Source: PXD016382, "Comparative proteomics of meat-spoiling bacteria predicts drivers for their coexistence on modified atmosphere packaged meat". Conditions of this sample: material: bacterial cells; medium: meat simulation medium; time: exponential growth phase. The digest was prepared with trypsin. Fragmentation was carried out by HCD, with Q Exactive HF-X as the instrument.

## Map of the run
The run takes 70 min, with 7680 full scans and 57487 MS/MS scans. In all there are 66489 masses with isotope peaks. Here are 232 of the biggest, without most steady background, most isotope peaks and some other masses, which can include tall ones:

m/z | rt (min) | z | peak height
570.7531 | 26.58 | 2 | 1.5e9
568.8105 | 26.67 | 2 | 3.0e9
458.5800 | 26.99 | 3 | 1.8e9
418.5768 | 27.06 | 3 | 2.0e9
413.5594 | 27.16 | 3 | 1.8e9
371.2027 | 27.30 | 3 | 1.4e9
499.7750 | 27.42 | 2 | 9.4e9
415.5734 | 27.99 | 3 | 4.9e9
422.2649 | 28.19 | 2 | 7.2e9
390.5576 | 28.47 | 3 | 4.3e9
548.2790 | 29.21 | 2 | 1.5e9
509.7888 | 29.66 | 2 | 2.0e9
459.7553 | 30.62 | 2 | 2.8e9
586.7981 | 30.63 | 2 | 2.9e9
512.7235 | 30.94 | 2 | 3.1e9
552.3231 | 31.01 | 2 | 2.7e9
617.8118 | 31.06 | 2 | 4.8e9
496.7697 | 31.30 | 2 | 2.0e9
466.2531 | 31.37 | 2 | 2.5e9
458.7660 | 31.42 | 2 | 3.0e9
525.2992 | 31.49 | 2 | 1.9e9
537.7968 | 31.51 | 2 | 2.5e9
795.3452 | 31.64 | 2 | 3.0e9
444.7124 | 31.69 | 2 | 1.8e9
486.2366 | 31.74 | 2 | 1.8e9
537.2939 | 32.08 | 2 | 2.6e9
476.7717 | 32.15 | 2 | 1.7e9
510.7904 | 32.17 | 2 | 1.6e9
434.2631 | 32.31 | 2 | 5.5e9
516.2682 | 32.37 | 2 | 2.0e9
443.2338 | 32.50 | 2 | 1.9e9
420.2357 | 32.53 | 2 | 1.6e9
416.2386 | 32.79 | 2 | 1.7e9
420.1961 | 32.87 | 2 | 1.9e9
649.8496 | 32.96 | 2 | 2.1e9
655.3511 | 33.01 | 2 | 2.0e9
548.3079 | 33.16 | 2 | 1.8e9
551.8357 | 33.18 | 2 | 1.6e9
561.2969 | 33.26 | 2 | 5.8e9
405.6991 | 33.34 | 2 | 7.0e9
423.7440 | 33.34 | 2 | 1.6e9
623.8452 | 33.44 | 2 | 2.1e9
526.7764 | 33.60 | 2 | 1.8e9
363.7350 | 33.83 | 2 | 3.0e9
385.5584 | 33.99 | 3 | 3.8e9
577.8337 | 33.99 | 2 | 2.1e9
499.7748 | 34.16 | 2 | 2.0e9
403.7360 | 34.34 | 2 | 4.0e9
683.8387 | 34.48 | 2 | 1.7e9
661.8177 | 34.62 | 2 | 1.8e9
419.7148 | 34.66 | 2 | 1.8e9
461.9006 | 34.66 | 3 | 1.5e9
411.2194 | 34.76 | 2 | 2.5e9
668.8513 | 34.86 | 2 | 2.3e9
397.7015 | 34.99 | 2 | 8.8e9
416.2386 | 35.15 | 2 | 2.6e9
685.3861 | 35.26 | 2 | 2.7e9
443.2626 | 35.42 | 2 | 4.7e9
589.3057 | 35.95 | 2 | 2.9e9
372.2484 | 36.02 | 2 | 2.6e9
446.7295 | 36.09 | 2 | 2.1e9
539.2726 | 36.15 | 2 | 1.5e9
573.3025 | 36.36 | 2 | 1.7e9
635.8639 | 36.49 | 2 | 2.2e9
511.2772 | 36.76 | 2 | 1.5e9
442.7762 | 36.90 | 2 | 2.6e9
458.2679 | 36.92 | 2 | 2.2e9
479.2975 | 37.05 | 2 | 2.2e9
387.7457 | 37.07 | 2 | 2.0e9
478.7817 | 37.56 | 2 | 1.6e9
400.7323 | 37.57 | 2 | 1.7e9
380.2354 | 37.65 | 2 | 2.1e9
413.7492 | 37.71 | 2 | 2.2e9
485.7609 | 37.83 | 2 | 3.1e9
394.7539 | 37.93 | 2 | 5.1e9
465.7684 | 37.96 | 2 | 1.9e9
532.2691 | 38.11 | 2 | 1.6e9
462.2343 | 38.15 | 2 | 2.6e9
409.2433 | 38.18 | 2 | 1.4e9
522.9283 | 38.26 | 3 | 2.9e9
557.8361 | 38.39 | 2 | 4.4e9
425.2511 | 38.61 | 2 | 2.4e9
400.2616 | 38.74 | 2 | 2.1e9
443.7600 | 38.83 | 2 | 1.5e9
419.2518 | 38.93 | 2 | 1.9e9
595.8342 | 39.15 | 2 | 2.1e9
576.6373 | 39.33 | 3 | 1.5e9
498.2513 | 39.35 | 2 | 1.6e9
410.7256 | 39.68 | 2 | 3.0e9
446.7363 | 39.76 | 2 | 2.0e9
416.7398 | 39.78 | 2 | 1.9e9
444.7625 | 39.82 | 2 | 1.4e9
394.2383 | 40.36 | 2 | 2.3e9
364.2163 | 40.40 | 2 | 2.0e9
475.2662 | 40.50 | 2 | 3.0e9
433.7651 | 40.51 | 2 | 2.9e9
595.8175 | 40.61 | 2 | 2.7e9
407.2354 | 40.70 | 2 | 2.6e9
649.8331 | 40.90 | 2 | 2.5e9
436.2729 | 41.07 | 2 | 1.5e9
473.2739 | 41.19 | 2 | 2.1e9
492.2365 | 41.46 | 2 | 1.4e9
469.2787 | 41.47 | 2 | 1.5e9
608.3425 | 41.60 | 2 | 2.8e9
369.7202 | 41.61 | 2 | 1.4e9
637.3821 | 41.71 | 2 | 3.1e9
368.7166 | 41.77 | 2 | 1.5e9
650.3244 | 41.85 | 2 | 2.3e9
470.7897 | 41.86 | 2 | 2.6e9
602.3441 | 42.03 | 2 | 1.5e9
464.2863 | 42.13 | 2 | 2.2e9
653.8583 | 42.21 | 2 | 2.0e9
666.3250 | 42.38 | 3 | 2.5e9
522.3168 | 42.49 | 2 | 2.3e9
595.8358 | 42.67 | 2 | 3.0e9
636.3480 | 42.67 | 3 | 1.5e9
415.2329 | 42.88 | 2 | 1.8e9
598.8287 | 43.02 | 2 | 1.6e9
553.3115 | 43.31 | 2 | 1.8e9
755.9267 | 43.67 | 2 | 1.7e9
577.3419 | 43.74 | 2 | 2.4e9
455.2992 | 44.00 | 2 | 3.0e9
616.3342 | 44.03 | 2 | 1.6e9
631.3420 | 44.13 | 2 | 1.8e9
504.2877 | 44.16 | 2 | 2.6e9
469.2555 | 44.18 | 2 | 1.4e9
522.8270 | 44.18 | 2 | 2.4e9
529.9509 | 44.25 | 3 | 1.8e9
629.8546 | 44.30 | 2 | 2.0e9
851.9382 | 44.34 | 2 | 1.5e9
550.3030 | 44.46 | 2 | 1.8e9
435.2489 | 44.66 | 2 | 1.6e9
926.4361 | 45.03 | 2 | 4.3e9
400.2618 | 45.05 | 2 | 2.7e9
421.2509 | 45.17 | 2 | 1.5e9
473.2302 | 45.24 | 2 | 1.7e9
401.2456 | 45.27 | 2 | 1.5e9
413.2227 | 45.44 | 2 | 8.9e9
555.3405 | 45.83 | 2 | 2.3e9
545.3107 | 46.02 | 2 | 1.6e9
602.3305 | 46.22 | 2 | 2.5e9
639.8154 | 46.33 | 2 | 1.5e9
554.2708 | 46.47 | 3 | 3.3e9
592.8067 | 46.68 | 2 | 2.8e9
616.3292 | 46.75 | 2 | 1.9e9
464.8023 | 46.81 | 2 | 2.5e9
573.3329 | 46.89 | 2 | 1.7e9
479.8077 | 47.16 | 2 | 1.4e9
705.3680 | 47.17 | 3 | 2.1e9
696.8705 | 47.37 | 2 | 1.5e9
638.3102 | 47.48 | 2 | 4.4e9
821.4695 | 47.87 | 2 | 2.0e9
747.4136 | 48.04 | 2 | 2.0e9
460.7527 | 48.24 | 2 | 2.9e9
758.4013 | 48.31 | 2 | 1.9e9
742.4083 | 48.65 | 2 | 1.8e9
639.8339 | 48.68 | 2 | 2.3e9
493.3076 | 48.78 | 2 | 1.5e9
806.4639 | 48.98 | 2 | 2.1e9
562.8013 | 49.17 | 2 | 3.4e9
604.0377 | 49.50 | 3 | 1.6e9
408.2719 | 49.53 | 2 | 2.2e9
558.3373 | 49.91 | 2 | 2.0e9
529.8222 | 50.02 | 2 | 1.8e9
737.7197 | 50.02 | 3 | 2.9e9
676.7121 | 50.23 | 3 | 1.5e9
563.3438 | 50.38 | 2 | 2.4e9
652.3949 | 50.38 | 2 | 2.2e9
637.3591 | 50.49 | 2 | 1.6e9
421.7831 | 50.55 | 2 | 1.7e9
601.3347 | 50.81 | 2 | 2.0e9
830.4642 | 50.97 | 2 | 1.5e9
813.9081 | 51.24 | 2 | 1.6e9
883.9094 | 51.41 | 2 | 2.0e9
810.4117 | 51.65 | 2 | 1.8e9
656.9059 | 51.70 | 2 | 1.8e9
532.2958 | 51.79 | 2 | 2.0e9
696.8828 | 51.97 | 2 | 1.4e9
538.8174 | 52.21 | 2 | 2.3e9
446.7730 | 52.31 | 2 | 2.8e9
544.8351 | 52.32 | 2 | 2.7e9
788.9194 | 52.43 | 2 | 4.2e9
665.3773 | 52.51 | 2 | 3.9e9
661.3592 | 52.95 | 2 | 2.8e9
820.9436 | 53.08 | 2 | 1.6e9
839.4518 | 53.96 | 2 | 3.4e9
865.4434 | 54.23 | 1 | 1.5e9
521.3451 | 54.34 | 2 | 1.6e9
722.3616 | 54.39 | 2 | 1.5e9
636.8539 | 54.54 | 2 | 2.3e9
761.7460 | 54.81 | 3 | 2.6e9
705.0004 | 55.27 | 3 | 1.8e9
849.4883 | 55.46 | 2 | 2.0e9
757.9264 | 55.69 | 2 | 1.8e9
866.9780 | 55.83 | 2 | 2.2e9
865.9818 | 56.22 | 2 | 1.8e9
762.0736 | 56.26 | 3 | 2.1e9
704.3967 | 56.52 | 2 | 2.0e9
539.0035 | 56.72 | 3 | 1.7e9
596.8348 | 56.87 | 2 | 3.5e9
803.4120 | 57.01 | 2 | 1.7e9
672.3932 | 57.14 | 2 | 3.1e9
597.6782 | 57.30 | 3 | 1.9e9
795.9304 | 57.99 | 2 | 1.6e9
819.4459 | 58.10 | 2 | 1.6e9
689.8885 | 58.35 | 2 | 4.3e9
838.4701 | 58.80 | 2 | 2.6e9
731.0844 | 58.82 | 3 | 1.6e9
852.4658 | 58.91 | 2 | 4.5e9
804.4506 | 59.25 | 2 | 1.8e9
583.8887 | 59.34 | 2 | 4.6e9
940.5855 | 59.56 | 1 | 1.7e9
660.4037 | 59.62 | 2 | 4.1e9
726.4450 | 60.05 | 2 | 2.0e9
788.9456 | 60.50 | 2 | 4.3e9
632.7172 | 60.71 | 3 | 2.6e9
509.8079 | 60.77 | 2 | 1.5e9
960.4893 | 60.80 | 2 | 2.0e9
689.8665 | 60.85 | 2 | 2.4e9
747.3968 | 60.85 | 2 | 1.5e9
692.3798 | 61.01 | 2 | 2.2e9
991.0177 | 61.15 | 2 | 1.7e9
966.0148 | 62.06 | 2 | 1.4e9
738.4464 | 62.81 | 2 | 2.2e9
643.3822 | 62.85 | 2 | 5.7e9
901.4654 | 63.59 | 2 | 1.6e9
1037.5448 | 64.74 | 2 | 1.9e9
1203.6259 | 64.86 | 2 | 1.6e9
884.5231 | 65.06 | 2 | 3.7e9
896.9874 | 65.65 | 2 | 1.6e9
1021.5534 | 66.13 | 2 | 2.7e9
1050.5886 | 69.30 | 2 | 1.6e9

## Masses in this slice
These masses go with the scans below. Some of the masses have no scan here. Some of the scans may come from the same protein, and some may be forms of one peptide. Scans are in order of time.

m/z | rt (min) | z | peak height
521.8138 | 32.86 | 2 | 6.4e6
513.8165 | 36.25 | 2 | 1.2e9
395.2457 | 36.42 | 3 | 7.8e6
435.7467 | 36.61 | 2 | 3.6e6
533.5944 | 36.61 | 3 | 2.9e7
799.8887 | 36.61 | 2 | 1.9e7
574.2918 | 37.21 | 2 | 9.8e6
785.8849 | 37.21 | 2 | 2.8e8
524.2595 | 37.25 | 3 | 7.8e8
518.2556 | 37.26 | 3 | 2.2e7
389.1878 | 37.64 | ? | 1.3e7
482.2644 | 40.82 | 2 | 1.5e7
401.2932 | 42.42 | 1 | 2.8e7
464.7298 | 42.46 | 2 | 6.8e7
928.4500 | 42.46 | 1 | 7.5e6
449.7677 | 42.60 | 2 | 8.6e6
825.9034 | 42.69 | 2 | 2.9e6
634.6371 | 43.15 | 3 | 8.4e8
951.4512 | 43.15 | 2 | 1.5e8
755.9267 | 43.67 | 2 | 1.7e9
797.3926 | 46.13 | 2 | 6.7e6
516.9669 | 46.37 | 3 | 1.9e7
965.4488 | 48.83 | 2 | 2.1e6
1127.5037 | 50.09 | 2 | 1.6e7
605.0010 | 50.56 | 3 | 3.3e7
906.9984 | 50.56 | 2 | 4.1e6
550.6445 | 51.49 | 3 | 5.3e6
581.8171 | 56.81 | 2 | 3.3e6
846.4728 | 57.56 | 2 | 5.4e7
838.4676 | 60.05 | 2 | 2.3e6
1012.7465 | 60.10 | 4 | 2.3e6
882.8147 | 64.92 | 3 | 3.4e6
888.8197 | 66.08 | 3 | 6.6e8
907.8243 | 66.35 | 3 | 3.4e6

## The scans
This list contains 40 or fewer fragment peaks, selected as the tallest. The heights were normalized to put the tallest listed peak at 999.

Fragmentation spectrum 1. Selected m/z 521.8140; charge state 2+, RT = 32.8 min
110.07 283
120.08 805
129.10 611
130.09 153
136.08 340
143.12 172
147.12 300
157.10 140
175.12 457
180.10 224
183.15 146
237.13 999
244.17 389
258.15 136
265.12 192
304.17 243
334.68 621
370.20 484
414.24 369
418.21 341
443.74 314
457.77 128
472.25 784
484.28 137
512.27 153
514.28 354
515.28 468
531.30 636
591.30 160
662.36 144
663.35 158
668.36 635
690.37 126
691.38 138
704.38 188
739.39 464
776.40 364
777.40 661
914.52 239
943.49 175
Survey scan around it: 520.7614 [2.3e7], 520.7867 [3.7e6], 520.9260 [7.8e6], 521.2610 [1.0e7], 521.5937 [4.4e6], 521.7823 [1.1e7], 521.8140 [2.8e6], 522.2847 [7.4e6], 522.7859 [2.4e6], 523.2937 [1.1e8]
Fragment assignments: 147.12 [y1], 591.30 [y5], 704.38 [y6], 914.52 [y8], 457.77 [y8²⁺], 129.10 [y1-H2O], 130.09 [y1-NH3]
What it could be:
1. KPIIAGNW(ox)K 0.35

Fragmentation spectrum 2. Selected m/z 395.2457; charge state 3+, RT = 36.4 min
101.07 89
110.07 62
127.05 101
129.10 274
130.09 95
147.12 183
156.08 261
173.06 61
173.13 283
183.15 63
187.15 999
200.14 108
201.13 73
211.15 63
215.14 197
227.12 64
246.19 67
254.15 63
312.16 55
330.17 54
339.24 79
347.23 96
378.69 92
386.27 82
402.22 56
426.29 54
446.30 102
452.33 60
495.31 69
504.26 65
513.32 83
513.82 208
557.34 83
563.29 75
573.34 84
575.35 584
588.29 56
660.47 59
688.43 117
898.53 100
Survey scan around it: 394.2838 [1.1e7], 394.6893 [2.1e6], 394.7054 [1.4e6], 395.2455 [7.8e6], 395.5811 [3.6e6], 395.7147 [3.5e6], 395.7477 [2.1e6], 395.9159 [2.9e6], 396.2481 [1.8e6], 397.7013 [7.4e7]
Fragment assignments: 147.12 [y1], 504.26 [y4], 898.53 [y8], 513.82 [y9²⁺], 130.09 [y1-NH3]
What it could be:
1. RKPIIAGNWK via the M+1 peak 0.50

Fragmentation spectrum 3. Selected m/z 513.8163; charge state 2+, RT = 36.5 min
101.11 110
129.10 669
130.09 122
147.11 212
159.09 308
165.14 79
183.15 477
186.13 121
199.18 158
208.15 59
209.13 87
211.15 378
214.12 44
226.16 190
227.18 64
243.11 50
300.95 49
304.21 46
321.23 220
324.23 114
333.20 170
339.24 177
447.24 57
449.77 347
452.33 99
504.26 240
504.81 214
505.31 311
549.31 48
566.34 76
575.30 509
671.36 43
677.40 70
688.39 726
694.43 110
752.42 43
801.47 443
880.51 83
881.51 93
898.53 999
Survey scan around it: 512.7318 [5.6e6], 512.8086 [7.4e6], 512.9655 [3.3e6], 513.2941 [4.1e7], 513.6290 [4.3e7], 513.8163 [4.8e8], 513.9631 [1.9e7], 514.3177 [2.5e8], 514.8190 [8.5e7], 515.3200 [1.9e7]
Fragment assignments: 147.11 [y1], 333.20 [y2], 447.24 [y3], 504.26 [y4], 575.30 [y5], 688.39 [y6], 801.47 [y7], 898.53 [y8], 449.77 [y8²⁺], 226.16 [b2], 339.24 [b3], 452.33 [b4], 694.43 [b7], 880.51 [b8], 129.10 [y1-H2O], 130.09 [y1-NH3], 671.36 [y6-NH3], 881.51 [y8-NH3], 208.15 [b2-H2O], 209.13 [b2-NH3], 321.23 [b3-H2O], 677.40 [b7-NH3], 101.11 [a1], 504.81 [parent-H2O²⁺], 183.15 [PI-CO internal], 199.18 [II-CO internal], 211.15 [PI internal], 227.18 [II internal], 243.11 [AGN internal], 324.23 [PII internal], 566.34 [PIIAGN internal], 159.09 [Imm-W]
What it could be:
1. KPIIAGNWK 0.99

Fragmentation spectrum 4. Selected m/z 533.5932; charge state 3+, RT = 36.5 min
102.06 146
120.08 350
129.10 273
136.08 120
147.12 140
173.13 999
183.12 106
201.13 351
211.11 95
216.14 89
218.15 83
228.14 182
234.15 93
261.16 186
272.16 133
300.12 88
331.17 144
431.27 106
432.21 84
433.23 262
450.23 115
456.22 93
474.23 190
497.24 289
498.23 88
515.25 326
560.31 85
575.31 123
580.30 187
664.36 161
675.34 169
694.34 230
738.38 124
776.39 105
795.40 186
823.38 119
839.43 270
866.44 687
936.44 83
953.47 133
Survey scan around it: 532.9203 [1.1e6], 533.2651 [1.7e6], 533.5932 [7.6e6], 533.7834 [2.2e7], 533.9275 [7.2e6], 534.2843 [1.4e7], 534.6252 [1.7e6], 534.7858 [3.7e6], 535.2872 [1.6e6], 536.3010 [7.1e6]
Fragment assignments: 147.12 [y1], 261.16 [y2], 431.27 [y4], 216.14 [y4²⁺], 560.31 [y5], 675.34 [y6], 776.39 [y7], 433.23 [b3], 580.30 [b4], 694.34 [b5], 823.38 [b6], 129.10 [y1-H2O], 102.06 [Imm-E], 120.08 [Imm-F]
What it could be:
1. REFFNETDEAVNK 0.99
Likely also present: LNTYDEIAK/2 at m/z 533.78, with 218.15 [y2], 228.14 [b2], 575.31 [y5], 738.38 [y6], 839.43 [y7], 953.47 [y8]

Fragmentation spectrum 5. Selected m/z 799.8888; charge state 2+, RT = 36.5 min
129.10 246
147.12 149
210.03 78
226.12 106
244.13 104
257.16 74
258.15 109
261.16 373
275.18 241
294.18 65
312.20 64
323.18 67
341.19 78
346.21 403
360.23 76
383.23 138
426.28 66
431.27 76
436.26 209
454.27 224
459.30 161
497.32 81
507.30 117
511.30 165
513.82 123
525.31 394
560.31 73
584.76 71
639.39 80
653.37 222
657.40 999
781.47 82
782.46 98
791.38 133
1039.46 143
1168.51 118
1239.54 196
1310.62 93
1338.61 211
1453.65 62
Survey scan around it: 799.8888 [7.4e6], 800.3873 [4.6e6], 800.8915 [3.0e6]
Same neutral mass as scan 4, at another charge and at about the same time. Shared peaks include scan 4's y1, y2, y4 and y5.
Fragment assignments: 147.12 [y1], 261.16 [y2], 360.23 [y3], 431.27 [y4], 560.31 [y5], 1039.46 [b8], 1168.51 [b9], 584.76 [b9²⁺], 1239.54 [b10], 1338.61 [b11], 129.10 [y1-H2O], 244.13 [y2-NH3], 1310.62 [a11], 791.38 [parent-NH3²⁺]
What it could be:
1. REFFNETDEAVNK 0.90

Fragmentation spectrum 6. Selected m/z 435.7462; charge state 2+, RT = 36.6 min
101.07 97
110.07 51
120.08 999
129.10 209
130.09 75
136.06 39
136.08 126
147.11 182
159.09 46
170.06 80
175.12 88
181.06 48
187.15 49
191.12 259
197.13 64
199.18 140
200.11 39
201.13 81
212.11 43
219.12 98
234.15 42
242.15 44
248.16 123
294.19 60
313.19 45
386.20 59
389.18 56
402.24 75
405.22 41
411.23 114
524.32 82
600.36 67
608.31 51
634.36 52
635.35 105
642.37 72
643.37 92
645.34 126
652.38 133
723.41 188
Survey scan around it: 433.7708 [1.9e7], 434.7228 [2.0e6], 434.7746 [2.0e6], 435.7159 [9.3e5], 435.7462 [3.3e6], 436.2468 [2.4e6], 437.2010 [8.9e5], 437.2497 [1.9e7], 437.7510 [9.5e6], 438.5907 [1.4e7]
Fragment assignments: 147.11 [y1], 248.16 [y2], 411.23 [y3], 524.32 [y4], 652.38 [y5], 723.41 [y6], 219.12 [b2], 129.10 [y1-H2O], 130.09 [y1-NH3], 634.36 [y5-H2O], 635.35 [y5-NH3], 191.12 [a2], 200.11 [AQ internal], 242.15 [QL internal], 313.19 [AQL internal], 405.22 [QLY internal], 101.07 [Imm-Q], 120.08 [Imm-F], 136.08 [Imm-Y]
What it could be:
1. FAQLYTK 0.99

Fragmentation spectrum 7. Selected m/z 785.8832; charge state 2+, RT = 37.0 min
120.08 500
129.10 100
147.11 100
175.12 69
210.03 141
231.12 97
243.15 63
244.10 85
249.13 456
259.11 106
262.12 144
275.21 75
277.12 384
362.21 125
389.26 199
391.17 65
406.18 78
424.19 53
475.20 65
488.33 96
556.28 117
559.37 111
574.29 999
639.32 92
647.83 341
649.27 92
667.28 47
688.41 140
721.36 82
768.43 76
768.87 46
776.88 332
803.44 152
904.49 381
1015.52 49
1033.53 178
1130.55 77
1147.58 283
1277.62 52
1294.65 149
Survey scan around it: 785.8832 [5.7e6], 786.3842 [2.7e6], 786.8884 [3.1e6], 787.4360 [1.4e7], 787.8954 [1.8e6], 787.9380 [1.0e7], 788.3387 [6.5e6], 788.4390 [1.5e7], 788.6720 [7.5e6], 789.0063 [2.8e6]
Fragment assignments: 147.11 [y1], 275.21 [y2], 389.26 [y3], 488.33 [y4], 559.37 [y5], 688.41 [y6], 803.44 [y7], 904.49 [y8], 1033.53 [y9], 1147.58 [y10], 574.29 [y10²⁺], 1294.65 [y11], 647.83 [y11²⁺], 721.36 [y12²⁺], 277.12 [b2], 424.19 [b3], 667.28 [b5], 129.10 [y1-H2O], 1015.52 [y9-H2O], 1130.55 [y10-NH3], 1277.62 [y11-NH3], 639.32 [y11-NH3²⁺], 259.11 [b2-H2O], 406.18 [b3-H2O], 649.27 [b5-H2O], 249.13 [a2], 776.88 [parent-H2O²⁺], 243.15 [NK internal], 244.10 [NE internal], 262.12 [FN internal], 391.17 [FNE internal], 120.08 [Imm-F]
What it could be:
1. EFFNETDEAVNKK 0.99

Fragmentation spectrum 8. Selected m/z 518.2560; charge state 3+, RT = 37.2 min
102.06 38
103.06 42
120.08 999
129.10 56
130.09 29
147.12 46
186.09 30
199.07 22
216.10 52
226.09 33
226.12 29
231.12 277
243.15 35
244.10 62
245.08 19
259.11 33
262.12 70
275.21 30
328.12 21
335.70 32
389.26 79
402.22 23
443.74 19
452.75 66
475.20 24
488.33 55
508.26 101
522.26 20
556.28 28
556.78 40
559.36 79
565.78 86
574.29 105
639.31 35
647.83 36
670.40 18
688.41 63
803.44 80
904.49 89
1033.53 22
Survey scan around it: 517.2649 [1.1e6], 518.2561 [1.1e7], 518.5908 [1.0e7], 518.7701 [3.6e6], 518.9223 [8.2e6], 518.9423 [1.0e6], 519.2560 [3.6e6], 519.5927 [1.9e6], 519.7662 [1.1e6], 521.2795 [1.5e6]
Against scan 7, this peptide measures about 18.01 Da lighter. Recurring here: scan 7's y4, y5, y6, y7, y8, y9, y10²⁺ and y11²⁺. Shifted by that mass: scan 7's b2 to 259.11.
Fragment assignments: 147.12 [y1], 275.21 [y2], 389.26 [y3], 488.33 [y4], 559.36 [y5], 688.41 [y6], 803.44 [y7], 402.22 [y7²⁺], 904.49 [y8], 452.75 [y8²⁺], 1033.53 [y9], 574.29 [y10²⁺], 647.83 [y11²⁺], 259.11 [b2], 129.10 [y1-H2O], 130.09 [y1-NH3], 670.40 [y6-H2O], 335.70 [y6-H2O²⁺], 443.74 [y8-H2O²⁺], 508.26 [y9-H2O²⁺], 565.78 [y10-NH3²⁺], 639.31 [y11-NH3²⁺], 231.12 [a2], 216.10 [NE-CO internal], 226.09 [NE-H2O internal], 243.15 [NK internal], 244.10 [NE internal], 245.08 [DE internal], 262.12 [FN internal], 102.06 [Imm-E], 120.08 [Imm-F]
What it could be:
1. (pyro)-EFFNETDEAVNKK 0.70

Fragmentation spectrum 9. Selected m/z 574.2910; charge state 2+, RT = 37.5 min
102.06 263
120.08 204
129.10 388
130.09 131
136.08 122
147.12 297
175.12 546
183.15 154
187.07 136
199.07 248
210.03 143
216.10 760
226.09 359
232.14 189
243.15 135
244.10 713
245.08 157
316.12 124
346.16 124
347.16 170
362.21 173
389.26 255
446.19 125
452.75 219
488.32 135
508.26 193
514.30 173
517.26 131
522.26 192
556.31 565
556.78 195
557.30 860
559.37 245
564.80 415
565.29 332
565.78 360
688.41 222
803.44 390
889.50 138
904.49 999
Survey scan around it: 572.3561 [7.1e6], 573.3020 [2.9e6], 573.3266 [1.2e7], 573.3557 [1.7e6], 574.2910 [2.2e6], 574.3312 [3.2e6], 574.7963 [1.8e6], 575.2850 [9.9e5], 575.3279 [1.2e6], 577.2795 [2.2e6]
Compared with scan 7, this peptide measures about 423.18 Da lighter. The two peak together, so the shorter may have broken off the longer in the ion source. The peaks in common include scan 7's y1, y3, y4, y5, y6, y7 and y8. Moved by the same mass: that scan's b5 to 244.10 (b2 here).
Fragment assignments: 147.12 [y1], 389.26 [y3], 488.32 [y4], 559.37 [y5], 688.41 [y6], 803.44 [y7], 904.49 [y8], 452.75 [y8²⁺], 244.10 [b2], 129.10 [y1-H2O], 130.09 [y1-NH3], 508.26 [y9-H2O²⁺], 226.09 [b2-H2O], 216.10 [a2], 565.78 [parent-NH3²⁺], 243.15 [NK internal], 245.08 [DE internal], 316.12 [DEA internal], 102.06 [Imm-E]
What it could be:
1. NETDEAVNKK 0.99

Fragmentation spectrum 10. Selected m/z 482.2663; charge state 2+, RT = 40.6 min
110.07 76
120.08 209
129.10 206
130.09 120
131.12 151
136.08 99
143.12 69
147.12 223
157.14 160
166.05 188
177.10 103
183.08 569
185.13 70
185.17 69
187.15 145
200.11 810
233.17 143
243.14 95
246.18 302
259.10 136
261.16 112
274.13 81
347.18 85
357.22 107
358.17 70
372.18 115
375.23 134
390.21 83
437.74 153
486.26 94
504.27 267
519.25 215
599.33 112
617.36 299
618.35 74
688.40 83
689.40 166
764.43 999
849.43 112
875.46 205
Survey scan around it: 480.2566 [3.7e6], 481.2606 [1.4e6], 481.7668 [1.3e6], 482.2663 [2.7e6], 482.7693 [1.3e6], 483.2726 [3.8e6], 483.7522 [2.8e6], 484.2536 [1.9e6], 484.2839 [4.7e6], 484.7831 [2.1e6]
Fragment assignments: 147.12 [y1], 246.18 [y2], 375.23 [y3], 504.27 [y4], 617.36 [y5], 764.43 [y6], 200.11 [b2], 347.18 [b3], 129.10 [y1-H2O], 130.09 [y1-NH3], 357.22 [y3-H2O], 486.26 [y4-H2O], 875.46 [y7-NH3], 437.74 [y7-H2O²⁺], 183.08 [b2-NH3], 233.17 [FI-CO internal], 243.14 [IE internal], 259.10 [EE internal], 261.16 [FI internal], 358.17 [EEV internal], 372.18 [IEE internal], 390.21 [FIE internal], 519.25 [FIEE internal], 120.08 [Imm-F]
What it could be:
1. AQFIEEVK 0.99

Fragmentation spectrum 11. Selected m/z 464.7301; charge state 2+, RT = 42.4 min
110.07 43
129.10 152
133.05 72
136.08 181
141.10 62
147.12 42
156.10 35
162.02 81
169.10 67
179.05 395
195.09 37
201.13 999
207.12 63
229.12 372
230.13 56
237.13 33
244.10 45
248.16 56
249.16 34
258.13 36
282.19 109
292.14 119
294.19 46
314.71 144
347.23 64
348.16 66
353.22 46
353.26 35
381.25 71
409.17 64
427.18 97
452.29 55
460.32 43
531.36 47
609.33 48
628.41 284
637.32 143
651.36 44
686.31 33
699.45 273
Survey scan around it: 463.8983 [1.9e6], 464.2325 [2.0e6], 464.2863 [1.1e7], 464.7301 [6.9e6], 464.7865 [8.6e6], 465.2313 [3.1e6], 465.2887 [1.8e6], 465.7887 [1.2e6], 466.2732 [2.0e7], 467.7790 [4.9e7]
Fragment assignments: 179.05 [y1], 292.14 [y2], 195.09 [b2], 427.18 [b4], 637.32 [b6], 409.17 [b4-H2O], 609.33 [a6], 110.07 [Imm-H], 133.05 [Imm-C(cam)]
What it could be:
1. HGMTPIIC(cam) 0.98

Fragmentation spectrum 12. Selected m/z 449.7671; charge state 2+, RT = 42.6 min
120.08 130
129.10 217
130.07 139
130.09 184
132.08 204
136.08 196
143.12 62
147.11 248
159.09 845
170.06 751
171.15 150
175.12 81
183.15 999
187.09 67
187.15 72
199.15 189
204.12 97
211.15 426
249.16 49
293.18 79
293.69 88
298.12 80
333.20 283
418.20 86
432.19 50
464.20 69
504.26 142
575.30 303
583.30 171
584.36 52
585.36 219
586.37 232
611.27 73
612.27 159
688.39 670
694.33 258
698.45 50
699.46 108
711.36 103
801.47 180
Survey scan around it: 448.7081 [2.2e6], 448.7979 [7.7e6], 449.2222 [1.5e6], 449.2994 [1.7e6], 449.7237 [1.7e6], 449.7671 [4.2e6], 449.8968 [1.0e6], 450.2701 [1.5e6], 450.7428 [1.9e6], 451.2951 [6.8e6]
Against scan 3, the neutral mass is about 128.10 Da lighter. Shared peaks include that scan's y1, y2, y4, y5, y6 and y7. Shifted by that mass: that scan's b3 to 211.15 (b2 here).
Fragment assignments: 147.11 [y1], 333.20 [y2], 504.26 [y4], 575.30 [y5], 688.39 [y6], 801.47 [y7], 211.15 [b2], 129.10 [y1-H2O], 130.09 [y1-NH3], 183.15 [a2], 159.09 [Imm-W]
What it could be:
1. PIIAGNWK 0.99

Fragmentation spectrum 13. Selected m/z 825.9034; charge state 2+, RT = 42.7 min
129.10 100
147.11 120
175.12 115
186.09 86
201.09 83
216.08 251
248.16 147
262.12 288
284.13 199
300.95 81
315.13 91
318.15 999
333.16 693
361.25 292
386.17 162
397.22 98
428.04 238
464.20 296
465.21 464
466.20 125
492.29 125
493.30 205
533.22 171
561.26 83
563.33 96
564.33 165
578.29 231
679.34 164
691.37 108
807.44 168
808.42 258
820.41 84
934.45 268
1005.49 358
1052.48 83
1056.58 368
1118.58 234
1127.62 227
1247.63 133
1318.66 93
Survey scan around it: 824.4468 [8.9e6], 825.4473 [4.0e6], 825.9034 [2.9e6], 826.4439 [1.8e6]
Fragment assignments: 175.12 [y1], 691.37 [y6], 820.41 [y7], 934.45 [y8], 1005.49 [y9], 1118.58 [y10], 1247.63 [y11], 1318.66 [y12], 315.13 [b3-H2O], 386.17 [b4-H2O]
What it could be:
1. (cam)-SSTAELANETC(cam)AAIR 0.65

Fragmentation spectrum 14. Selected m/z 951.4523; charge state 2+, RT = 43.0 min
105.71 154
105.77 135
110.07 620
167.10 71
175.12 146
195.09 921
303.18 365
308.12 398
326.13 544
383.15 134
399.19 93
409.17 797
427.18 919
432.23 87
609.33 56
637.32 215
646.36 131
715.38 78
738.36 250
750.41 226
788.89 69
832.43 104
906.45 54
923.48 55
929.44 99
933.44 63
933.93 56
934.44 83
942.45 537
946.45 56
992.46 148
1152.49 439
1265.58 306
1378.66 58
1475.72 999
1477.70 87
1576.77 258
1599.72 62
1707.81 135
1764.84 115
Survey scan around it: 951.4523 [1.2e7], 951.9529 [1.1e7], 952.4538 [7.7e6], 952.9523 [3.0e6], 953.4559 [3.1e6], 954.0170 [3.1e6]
Relative to scan 11, this peptide measures about 973.44 Da heavier. The peaks in common include that scan's b2, b4 and b6. Moved by the same mass: that scan's y1 to 1152.49 (y9 here), y2 to 1265.58 (y10 here).
Fragment assignments: 175.12 [y1], 303.18 [y2], 432.23 [y3], 646.36 [y5], 832.43 [y7], 992.46 [y8], 1152.49 [y9], 1265.58 [y10], 1378.66 [y11], 1475.72 [y12], 738.36 [y12²⁺], 1576.77 [y13], 788.89 [y13²⁺], 1707.81 [y14], 1764.84 [y15], 195.09 [b2], 326.13 [b3], 427.18 [b4], 637.32 [b6], 750.41 [b7], 1599.72 [b14], 308.12 [b3-H2O], 409.17 [b4-H2O], 167.10 [a2], 399.19 [a4], 609.33 [a6], 942.45 [parent-H2O²⁺], 110.07 [Imm-H]
What it could be:
1. HGMTPIIC(cam)C(cam)GETLEQR 0.99

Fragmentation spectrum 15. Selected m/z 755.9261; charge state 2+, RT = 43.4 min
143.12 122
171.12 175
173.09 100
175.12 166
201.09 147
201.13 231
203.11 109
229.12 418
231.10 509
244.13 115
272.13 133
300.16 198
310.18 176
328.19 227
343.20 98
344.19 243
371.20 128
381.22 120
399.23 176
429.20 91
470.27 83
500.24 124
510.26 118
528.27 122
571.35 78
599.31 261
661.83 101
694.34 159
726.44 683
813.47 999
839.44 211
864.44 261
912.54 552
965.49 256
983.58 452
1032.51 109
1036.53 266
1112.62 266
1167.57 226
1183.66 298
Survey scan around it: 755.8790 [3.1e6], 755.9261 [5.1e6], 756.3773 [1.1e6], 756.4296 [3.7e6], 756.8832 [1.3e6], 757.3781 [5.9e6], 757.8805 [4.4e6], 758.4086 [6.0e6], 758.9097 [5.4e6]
Fragment assignments: 175.12 [y1], 726.44 [y8], 813.47 [y9], 912.54 [y10], 983.58 [y11], 1112.62 [y12], 1183.66 [y13], 229.12 [b2], 328.19 [b3], 399.23 [b4], 528.27 [b5], 599.31 [b6], 310.18 [b3-H2O], 381.22 [b4-H2O], 510.26 [b5-H2O], 201.13 [a2], 143.12 [VA-CO internal], 171.12 [VA internal], 173.09 [AE-CO internal], 201.09 [AE internal], 272.13 [AEA internal], 300.16 [VAE internal], 371.20 [VAEA internal]
What it could be:
1. EVVAEAVSPAAAAAVR 0.99
Likely also present: TEIMATGLYNQNR/2 at m/z 755.88, with 231.10 [b2], 344.19 [b3], 694.34 [y5], 864.44 [y7], 965.49 [y8], 1036.53 [y9], 1167.57 [y10]

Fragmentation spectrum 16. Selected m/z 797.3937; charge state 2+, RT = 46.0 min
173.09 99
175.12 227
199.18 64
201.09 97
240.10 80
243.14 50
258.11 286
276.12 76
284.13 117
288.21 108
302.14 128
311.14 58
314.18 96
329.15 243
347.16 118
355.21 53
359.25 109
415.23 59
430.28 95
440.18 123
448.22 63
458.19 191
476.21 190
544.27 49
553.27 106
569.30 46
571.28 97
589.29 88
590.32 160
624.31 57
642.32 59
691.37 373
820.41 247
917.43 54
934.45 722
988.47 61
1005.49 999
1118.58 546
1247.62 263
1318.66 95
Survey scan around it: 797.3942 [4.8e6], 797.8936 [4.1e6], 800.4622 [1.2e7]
Fragment assignments: 175.12 [y1], 288.21 [y2], 359.25 [y3], 430.28 [y4], 590.32 [y5], 691.37 [y6], 820.41 [y7], 934.45 [y8], 1005.49 [y9], 1118.58 [y10], 1247.62 [y11], 624.31 [y11²⁺], 1318.66 [y12], 276.12 [b3], 347.16 [b4], 476.21 [b5], 589.29 [b6], 917.43 [y8-NH3], 988.47 [y9-NH3], 258.11 [b3-H2O], 329.15 [b4-H2O], 458.19 [b5-H2O], 571.28 [b6-H2O], 642.32 [b7-H2O], 173.09 [TA internal], 201.09 [AE internal], 243.14 [EL internal], 284.13 [TAE-H2O internal], 302.14 [TAE internal], 314.18 [AEL internal], 415.23 [TAEL internal]
What it could be:
1. SSTAELANETC(cam)AAIR 0.99

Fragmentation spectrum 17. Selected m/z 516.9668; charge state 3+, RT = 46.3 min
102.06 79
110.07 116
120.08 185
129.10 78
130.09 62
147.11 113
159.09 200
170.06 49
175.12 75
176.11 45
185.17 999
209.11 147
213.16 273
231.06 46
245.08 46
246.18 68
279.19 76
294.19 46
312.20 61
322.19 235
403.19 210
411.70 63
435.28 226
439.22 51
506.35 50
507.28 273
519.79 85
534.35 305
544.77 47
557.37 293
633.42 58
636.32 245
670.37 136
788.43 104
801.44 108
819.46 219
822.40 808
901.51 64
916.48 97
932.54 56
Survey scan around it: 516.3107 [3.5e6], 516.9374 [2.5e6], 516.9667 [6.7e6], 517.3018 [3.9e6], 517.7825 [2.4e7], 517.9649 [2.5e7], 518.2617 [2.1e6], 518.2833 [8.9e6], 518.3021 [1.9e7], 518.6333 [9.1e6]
Fragment assignments: 147.11 [y1], 246.18 [y2], 557.37 [y5], 279.19 [y5²⁺], 801.44 [y7], 916.48 [y8], 209.11 [b2], 322.19 [b3], 435.28 [b4], 534.35 [b5], 633.42 [b6], 129.10 [y1-H2O], 130.09 [y1-NH3], 506.35 [a5], 294.19 [PTI-H2O internal], 312.20 [PTI internal], 102.06 [Imm-E], 110.07 [Imm-H]
What it could be:
1. AHILVVDDEPTIVK 0.99

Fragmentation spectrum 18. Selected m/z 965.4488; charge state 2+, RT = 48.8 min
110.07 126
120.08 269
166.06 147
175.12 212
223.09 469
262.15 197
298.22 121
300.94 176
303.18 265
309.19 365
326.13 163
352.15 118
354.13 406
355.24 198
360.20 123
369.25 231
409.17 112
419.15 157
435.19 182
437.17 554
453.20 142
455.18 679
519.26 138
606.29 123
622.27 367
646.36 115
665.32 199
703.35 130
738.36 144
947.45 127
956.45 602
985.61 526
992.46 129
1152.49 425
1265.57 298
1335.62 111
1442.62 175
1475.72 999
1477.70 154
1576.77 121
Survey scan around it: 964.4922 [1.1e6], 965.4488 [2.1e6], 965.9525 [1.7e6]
Against scan 14, this peptide measures about 27.99 Da heavier. Recurring here: scan 14's y2, y5, y8, y9, y10, y12, y12²⁺ and y13. Shifted by that mass: that scan's b2 to 223.09, b3 to 354.13, b4 to 455.18, b6 to 665.32.
Fragment assignments: 175.12 [y1], 303.18 [y2], 646.36 [y5], 992.46 [y8], 1152.49 [y9], 1265.57 [y10], 1475.72 [y12], 738.36 [y12²⁺], 1576.77 [y13], 166.06 [b1], 223.09 [b2], 354.13 [b3], 455.18 [b4], 665.32 [b6], 437.17 [b4-H2O], 326.13 [a3], 956.45 [parent-H2O²⁺], 110.07 [Imm-H]
What it could be:
1. (fo)-HGMTPIIC(cam)C(cam)GETLEQR 0.90

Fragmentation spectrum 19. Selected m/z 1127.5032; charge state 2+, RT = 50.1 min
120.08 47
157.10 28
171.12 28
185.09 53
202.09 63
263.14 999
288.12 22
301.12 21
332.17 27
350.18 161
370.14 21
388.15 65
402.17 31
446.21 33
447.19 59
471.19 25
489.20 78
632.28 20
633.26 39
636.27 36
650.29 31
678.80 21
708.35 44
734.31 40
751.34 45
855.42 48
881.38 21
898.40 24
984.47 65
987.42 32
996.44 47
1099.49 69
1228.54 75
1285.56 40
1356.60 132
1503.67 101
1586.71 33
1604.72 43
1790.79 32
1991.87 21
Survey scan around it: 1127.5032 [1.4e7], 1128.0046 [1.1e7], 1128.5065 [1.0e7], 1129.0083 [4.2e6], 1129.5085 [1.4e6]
Fragment assignments: 263.14 [y2], 350.18 [y3], 650.29 [y6], 751.34 [y7], 898.40 [y8], 171.12 [b2], 708.35 [b7], 855.42 [b8], 984.47 [b9], 1099.49 [b10], 1228.54 [b11], 1285.56 [b12], 1356.60 [b13], 678.80 [b13²⁺], 1503.67 [b14], 1604.72 [b15], 1790.79 [b17], 1991.87 [b19], 996.44 [b19²⁺], 332.17 [y3-H2O], 446.21 [y4-H2O], 447.19 [y4-NH3], 632.28 [y6-H2O], 633.26 [y6-NH3], 734.31 [y7-NH3], 881.38 [y8-NH3], 1586.71 [b15-H2O], 987.42 [b19-H2O²⁺], 157.10 [SP-CO internal], 185.09 [SP internal], 202.09 [NS internal], 288.12 [TGE internal], 301.12 [GEN internal], 388.15 [GENS internal], 402.17 [TGEN internal], 120.08 [Imm-F]
What it could be:
1. VAAQNSHFEDEGAFTGENSPF 0.99

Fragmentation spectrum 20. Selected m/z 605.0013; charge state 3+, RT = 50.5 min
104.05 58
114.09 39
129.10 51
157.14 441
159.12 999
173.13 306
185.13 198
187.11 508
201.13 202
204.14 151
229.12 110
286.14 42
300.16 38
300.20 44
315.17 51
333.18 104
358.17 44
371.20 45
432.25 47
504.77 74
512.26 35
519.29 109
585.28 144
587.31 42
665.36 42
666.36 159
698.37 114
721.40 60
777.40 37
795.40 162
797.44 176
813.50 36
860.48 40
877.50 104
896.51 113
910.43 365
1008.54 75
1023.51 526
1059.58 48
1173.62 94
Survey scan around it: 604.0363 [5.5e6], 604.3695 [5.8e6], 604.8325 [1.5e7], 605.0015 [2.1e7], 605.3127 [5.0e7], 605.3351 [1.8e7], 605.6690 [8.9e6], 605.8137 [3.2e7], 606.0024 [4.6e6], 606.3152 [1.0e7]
Fragment assignments: 585.28 [y5], 698.37 [y6], 797.44 [y7], 896.51 [y8], 1059.58 [y9], 1173.62 [y10], 587.31 [y10²⁺], 665.36 [y12²⁺], 185.13 [b2], 371.20 [b4], 157.14 [a2], 286.14 [DLG internal], 300.16 [IAD internal]
What it could be:
1. AIADLGVNYVVIGHSER 0.99

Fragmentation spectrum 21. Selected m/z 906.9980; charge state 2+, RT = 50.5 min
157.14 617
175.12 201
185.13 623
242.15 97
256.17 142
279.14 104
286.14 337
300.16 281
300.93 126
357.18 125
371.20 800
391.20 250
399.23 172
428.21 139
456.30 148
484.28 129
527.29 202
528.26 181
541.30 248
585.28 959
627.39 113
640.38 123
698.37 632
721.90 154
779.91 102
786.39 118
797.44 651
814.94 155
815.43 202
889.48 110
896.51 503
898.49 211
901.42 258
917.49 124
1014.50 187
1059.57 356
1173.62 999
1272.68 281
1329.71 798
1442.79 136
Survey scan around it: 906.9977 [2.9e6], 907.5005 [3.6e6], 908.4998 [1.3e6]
Same neutral mass as scan 20, at another charge and at about the same time. Recurring here: that scan's b2, b4, y5, y6, y7, y8, y9 and y10.
Fragment assignments: 175.12 [y1], 391.20 [y3], 528.26 [y4], 585.28 [y5], 698.37 [y6], 797.44 [y7], 896.51 [y8], 1059.57 [y9], 1173.62 [y10], 1272.68 [y11], 1329.71 [y12], 1442.79 [y13], 721.90 [y13²⁺], 814.94 [y15²⁺], 185.13 [b2], 256.17 [b3], 371.20 [b4], 484.28 [b5], 541.30 [b6], 640.38 [b7], 917.49 [b9], 157.14 [a2], 898.49 [parent-NH3²⁺], 286.14 [DLG internal], 300.16 [IAD internal], 357.18 [ADLG internal], 815.43 [y15²⁺+i]
What it could be:
1. AIADLGVNYVVIGHSER 0.99

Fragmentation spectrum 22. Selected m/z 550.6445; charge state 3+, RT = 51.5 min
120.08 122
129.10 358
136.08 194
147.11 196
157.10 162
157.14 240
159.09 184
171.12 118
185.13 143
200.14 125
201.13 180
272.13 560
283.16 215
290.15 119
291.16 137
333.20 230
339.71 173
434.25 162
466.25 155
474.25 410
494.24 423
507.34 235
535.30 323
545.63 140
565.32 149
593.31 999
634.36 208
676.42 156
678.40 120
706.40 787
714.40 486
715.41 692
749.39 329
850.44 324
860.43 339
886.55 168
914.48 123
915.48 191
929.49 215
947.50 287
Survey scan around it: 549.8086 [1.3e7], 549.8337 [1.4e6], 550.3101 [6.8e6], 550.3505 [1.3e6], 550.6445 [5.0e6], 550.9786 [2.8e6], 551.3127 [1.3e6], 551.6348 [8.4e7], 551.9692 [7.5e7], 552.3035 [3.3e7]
Fragment assignments: 147.11 [y1], 676.42 [y6], 886.55 [y8], 201.13 [y2-NH3], 535.30 [b9-H2O²⁺], 136.08 [Imm-Y]
What it could be:
1. KQENYTPILMLTAK 0.60

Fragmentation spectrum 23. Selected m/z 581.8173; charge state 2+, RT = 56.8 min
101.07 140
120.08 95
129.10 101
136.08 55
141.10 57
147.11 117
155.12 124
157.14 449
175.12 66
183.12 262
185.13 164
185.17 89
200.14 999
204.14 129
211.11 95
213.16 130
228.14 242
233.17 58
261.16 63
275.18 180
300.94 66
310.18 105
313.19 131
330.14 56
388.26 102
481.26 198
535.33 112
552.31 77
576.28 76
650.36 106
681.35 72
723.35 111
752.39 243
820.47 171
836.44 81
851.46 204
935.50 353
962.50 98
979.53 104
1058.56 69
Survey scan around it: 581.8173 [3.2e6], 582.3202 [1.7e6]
Fragment assignments: 147.11 [y1], 650.36 [y5], 820.47 [y7], 211.11 [b2-H2O], 120.08 [Imm-F]
What it could be:
1. VENGLFENLK 0.55

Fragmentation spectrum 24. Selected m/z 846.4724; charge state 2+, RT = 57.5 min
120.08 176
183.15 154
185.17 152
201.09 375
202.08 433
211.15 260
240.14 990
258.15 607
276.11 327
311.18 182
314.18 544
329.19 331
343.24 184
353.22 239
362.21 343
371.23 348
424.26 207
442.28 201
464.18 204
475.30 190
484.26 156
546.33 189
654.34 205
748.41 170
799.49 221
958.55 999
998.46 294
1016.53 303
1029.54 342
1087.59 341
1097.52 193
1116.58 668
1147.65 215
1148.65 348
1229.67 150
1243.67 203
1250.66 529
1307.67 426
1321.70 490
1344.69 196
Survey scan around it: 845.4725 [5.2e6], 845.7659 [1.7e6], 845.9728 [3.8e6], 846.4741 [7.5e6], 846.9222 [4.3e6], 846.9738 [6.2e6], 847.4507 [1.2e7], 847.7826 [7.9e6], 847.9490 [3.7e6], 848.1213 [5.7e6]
Fragment assignments: 362.21 [y4], 475.30 [y5], 546.33 [y6], 748.41 [y7], 958.55 [y9], 1087.59 [y10], 1250.66 [y11], 1321.70 [y12], 258.15 [b3], 371.23 [b4], 240.14 [b3-H2O], 353.22 [b4-H2O], 424.26 [b5-H2O], 343.24 [a4], 183.15 [PI-CO internal], 211.15 [PI internal], 484.26 [PIW(ox)A internal]
What it could be:
1. ASVIAYEPIW(ox)AIGTGK 0.75

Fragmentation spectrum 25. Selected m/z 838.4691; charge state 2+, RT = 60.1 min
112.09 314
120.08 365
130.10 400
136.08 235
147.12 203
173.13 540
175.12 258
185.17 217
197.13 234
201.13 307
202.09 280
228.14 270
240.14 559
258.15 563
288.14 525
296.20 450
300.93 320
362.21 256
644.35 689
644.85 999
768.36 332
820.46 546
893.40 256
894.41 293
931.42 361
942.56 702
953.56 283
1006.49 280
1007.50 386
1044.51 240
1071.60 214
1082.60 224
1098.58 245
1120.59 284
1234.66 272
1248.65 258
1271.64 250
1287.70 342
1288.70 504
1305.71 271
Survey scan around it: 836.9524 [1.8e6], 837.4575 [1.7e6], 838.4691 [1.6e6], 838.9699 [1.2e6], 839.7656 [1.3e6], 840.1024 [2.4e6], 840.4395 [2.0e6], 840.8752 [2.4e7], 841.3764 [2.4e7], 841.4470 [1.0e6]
Fragment assignments: 147.12 [y1], 362.21 [y4], 942.56 [y9], 1071.60 [y10], 1234.66 [y11], 1305.71 [y12], 258.15 [b3], 1287.70 [y12-H2O], 644.35 [y12-H2O²⁺], 240.14 [b3-H2O], 136.08 [Imm-Y], 644.85 [y12-H2O²⁺+i], 1288.70 [y12-H2O+i]
What it could be:
1. ASVIAYEPIWAIGTGK 0.90

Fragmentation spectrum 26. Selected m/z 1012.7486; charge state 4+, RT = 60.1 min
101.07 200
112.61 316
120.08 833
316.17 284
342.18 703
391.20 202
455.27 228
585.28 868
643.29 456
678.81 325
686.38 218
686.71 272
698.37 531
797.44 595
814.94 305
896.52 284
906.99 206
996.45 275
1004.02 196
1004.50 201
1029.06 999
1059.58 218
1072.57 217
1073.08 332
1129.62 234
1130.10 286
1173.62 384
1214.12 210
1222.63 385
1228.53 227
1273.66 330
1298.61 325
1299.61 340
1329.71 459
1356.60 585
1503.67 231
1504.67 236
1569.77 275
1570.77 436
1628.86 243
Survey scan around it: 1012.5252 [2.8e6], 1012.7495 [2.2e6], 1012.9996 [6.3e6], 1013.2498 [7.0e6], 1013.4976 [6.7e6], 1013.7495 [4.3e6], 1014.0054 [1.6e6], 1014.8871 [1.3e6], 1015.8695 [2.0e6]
Compared with scan 19, the neutral mass is about 1793.97 Da heavier. Recurring here: that scan's b11, b13, b13²⁺ and b14.
Fragment assignments: 391.20 [y3], 585.28 [y5], 698.37 [y6], 797.44 [y7], 1173.62 [y10], 1329.71 [y12], 1628.86 [y15], 814.94 [y15²⁺], 906.99 [y17²⁺], 1029.06 [y19²⁺], 1072.57 [y20²⁺], 1222.63 [y23²⁺], 1228.53 [b11], 643.29 [b12²⁺], 1356.60 [b13], 678.81 [b13²⁺], 1503.67 [b14], 1214.12 [y23-NH3²⁺], 316.17 [PFA internal], 101.07 [Imm-Q], 120.08 [Imm-F], 1073.08 [y20²⁺+i], 1504.67 [b14+i]
What it could be:
1. VAAQNSHFEDEGAFTGENSPFAIADLGVNYVVIGHSER 0.90

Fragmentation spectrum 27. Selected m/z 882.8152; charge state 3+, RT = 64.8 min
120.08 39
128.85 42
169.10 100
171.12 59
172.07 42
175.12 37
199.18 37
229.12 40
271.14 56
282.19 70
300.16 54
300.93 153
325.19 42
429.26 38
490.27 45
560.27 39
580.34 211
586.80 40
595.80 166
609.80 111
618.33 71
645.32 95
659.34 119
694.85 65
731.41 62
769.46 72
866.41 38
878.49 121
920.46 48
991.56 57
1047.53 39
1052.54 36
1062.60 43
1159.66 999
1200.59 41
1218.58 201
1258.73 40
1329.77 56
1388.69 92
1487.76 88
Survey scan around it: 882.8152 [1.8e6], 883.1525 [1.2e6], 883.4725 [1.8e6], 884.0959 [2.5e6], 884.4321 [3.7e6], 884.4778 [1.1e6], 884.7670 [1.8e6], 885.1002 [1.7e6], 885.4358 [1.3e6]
Fragment assignments: 175.12 [y1], 490.27 [y4], 618.33 [y5], 731.41 [y6], 878.49 [y7], 991.56 [y8], 1062.60 [y9], 1159.66 [y10], 580.34 [y10²⁺], 1258.73 [y11], 1329.77 [y12], 172.07 [b2], 271.14 [b3], 560.27 [b11²⁺], 1218.58 [b12], 609.80 [b12²⁺], 659.34 [b13²⁺], 1388.69 [b14], 694.85 [b14²⁺], 1487.76 [b15], 1200.59 [b12-H2O], 169.10 [PA internal], 171.12 [VA internal], 229.12 [EV internal], 282.19 [PAL internal], 429.26 [PALF internal], 120.08 [Imm-F]
What it could be:
1. GNVPSHTEID(-h2o)SVVAVPALFLQEVSR 0.25
2. GNVPSHT(-h2o)EIDSVVAVPALFLQEVSR 0.20
3. GNVPS(-h2o)HTEIDSVVAVPALFLQEVSR 0.15
4. GNVPSHTEIDS(-h2o)VVAVPALFLQEVSR 0.15
These differ only in where the modification sits.

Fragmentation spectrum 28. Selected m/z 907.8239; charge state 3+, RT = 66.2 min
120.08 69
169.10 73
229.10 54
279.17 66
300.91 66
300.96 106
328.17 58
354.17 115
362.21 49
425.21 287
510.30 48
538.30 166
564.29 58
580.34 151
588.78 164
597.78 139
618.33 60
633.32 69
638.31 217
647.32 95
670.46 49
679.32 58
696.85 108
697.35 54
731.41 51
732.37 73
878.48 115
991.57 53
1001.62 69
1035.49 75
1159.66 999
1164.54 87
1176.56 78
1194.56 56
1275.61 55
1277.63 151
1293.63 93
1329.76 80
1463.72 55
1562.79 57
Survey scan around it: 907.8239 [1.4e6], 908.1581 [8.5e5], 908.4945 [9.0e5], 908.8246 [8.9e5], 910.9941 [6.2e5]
Fragment assignments: 618.33 [y5], 731.41 [y6], 878.48 [y7], 991.57 [y8], 1159.66 [y10], 580.34 [y10²⁺], 1329.76 [y12], 229.10 [b2], 328.17 [b3], 425.21 [b4], 1194.56 [b11], 597.78 [b11²⁺], 1293.63 [b12], 647.32 [b12²⁺], 696.85 [b13²⁺], 1463.72 [b14], 732.37 [b14²⁺], 1562.79 [b15], 1176.56 [b11-H2O], 588.78 [b11-H2O²⁺], 1275.61 [b12-H2O], 638.31 [b12-H2O²⁺], 169.10 [PA internal], 120.08 [Imm-F]
What it could be:
1. (cam)-GNVPSHTEIDSVVAVPALFLQEVSR 0.65

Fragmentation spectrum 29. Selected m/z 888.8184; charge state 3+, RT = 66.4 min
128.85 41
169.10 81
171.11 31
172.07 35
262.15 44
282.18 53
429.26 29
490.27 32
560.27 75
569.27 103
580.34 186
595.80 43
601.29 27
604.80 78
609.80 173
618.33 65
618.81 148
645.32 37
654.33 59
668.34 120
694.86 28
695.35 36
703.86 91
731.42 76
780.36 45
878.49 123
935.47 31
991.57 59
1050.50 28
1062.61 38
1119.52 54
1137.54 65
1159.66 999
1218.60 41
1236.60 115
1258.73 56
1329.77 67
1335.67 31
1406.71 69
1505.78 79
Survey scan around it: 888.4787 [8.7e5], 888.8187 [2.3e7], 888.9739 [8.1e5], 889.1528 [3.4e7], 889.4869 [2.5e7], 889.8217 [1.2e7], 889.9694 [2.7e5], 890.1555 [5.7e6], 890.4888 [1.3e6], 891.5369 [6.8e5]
Fragment assignments: 262.15 [y2], 490.27 [y4], 618.33 [y5], 731.42 [y6], 878.49 [y7], 991.57 [y8], 1062.61 [y9], 1159.66 [y10], 580.34 [y10²⁺], 1258.73 [y11], 1329.77 [y12], 172.07 [b2], 935.47 [b9], 1050.50 [b10], 1137.54 [b11], 569.27 [b11²⁺], 1236.60 [b12], 618.81 [b12²⁺], 1335.67 [b13], 668.34 [b13²⁺], 1406.71 [b14], 703.86 [b14²⁺], 1505.78 [b15], 1119.52 [b11-H2O], 560.27 [b11-H2O²⁺], 1218.60 [b12-H2O], 609.80 [b12-H2O²⁺], 694.86 [b14-H2O²⁺], 169.10 [PA internal], 171.11 [VA internal], 282.18 [PAL internal], 429.26 [PALF internal], 695.35 [b14-H2O²⁺+i]
What it could be:
1. GNVPSHTEIDSVVAVPALFLQEVSR 0.99

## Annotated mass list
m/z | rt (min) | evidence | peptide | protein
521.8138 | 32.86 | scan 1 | KPIIAGNW(ox)K (only a guess) | tpiA, if the peptide is right
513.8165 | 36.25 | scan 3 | KPIIAGNWK | tpiA
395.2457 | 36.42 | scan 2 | RKPIIAGNWK via the M+1 peak (uncertain) | tpiA, if the peptide is right
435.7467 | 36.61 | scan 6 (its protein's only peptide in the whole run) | FAQLYTK | Putative phosphatase (A0A2X0QWM1) (rests on one peptide)
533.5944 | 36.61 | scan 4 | REFFNETDEAVNK | tpiA
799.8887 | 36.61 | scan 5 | REFFNETDEAVNK | tpiA
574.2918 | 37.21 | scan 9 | NETDEAVNKK | tpiA
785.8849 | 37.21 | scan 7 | EFFNETDEAVNKK | tpiA
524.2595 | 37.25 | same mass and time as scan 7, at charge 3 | EFFNETDEAVNKK | tpiA
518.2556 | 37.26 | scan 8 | (pyro)-EFFNETDEAVNKK (uncertain) | tpiA, if the peptide is right
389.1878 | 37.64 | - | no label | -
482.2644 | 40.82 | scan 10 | AQFIEEVK | tpiA
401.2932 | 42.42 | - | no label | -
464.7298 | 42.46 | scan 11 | HGMTPIIC(cam) | tpiA
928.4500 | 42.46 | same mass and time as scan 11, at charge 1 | HGMTPIIC(cam) | tpiA
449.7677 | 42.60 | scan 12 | PIIAGNWK | tpiA
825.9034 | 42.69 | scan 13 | (cam)-SSTAELANETC(cam)AAIR (uncertain) | tpiA, if the peptide is right
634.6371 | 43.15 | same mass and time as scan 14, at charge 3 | HGMTPIIC(cam)C(cam)GETLEQR | tpiA
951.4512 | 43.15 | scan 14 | HGMTPIIC(cam)C(cam)GETLEQR | tpiA
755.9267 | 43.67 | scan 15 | EVVAEAVSPAAAAAVR | tpiA
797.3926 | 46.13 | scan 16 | SSTAELANETC(cam)AAIR | tpiA
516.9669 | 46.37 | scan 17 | AHILVVDDEPTIVK | phoP
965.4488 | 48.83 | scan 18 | (fo)-HGMTPIIC(cam)C(cam)GETLEQR | tpiA
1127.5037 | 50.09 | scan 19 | VAAQNSHFEDEGAFTGENSPF | tpiA
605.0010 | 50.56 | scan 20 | AIADLGVNYVVIGHSER | tpiA
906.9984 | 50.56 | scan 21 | AIADLGVNYVVIGHSER | tpiA
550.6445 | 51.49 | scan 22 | KQENYTPILMLTAK (uncertain) | phoP, if the peptide is right
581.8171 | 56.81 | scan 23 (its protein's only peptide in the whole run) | VENGLFENLK (uncertain) | DUF2313 domain-containing protein (A0AAW9JXC0), if the peptide is right (rests on one peptide)
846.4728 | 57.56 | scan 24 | ASVIAYEPIW(ox)AIGTGK (uncertain) | tpiA, if the peptide is right
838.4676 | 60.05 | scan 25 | ASVIAYEPIWAIGTGK | tpiA
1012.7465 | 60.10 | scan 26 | VAAQNSHFEDEGAFTGENSPFAIADLGVNYVVIGHSER | tpiA
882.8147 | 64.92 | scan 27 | GNVPSHTEID(-h2o)SVVAVPALFLQEVSR (only a guess) | tpiA, if the peptide is right
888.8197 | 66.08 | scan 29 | GNVPSHTEIDSVVAVPALFLQEVSR | tpiA
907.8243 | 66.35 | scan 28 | (cam)-GNVPSHTEIDSVVAVPALFLQEVSR (uncertain) | tpiA, if the peptide is right

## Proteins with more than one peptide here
- Scans 3, 4, 5, 7, 9, 10, 11, 12, 14, 15, 16, 18, 19, 20, 21, 25, 26 and 29: 15 peptides of Triosephosphate isomerase (tpiA, A0A1D2K0X9). These scans cover residues 3-11, 20-52, 61-112, 119-134 and 161-207 of its 251 residues. Scans 1, 2, 8, 13, 24, 27 and 28 may belong here too.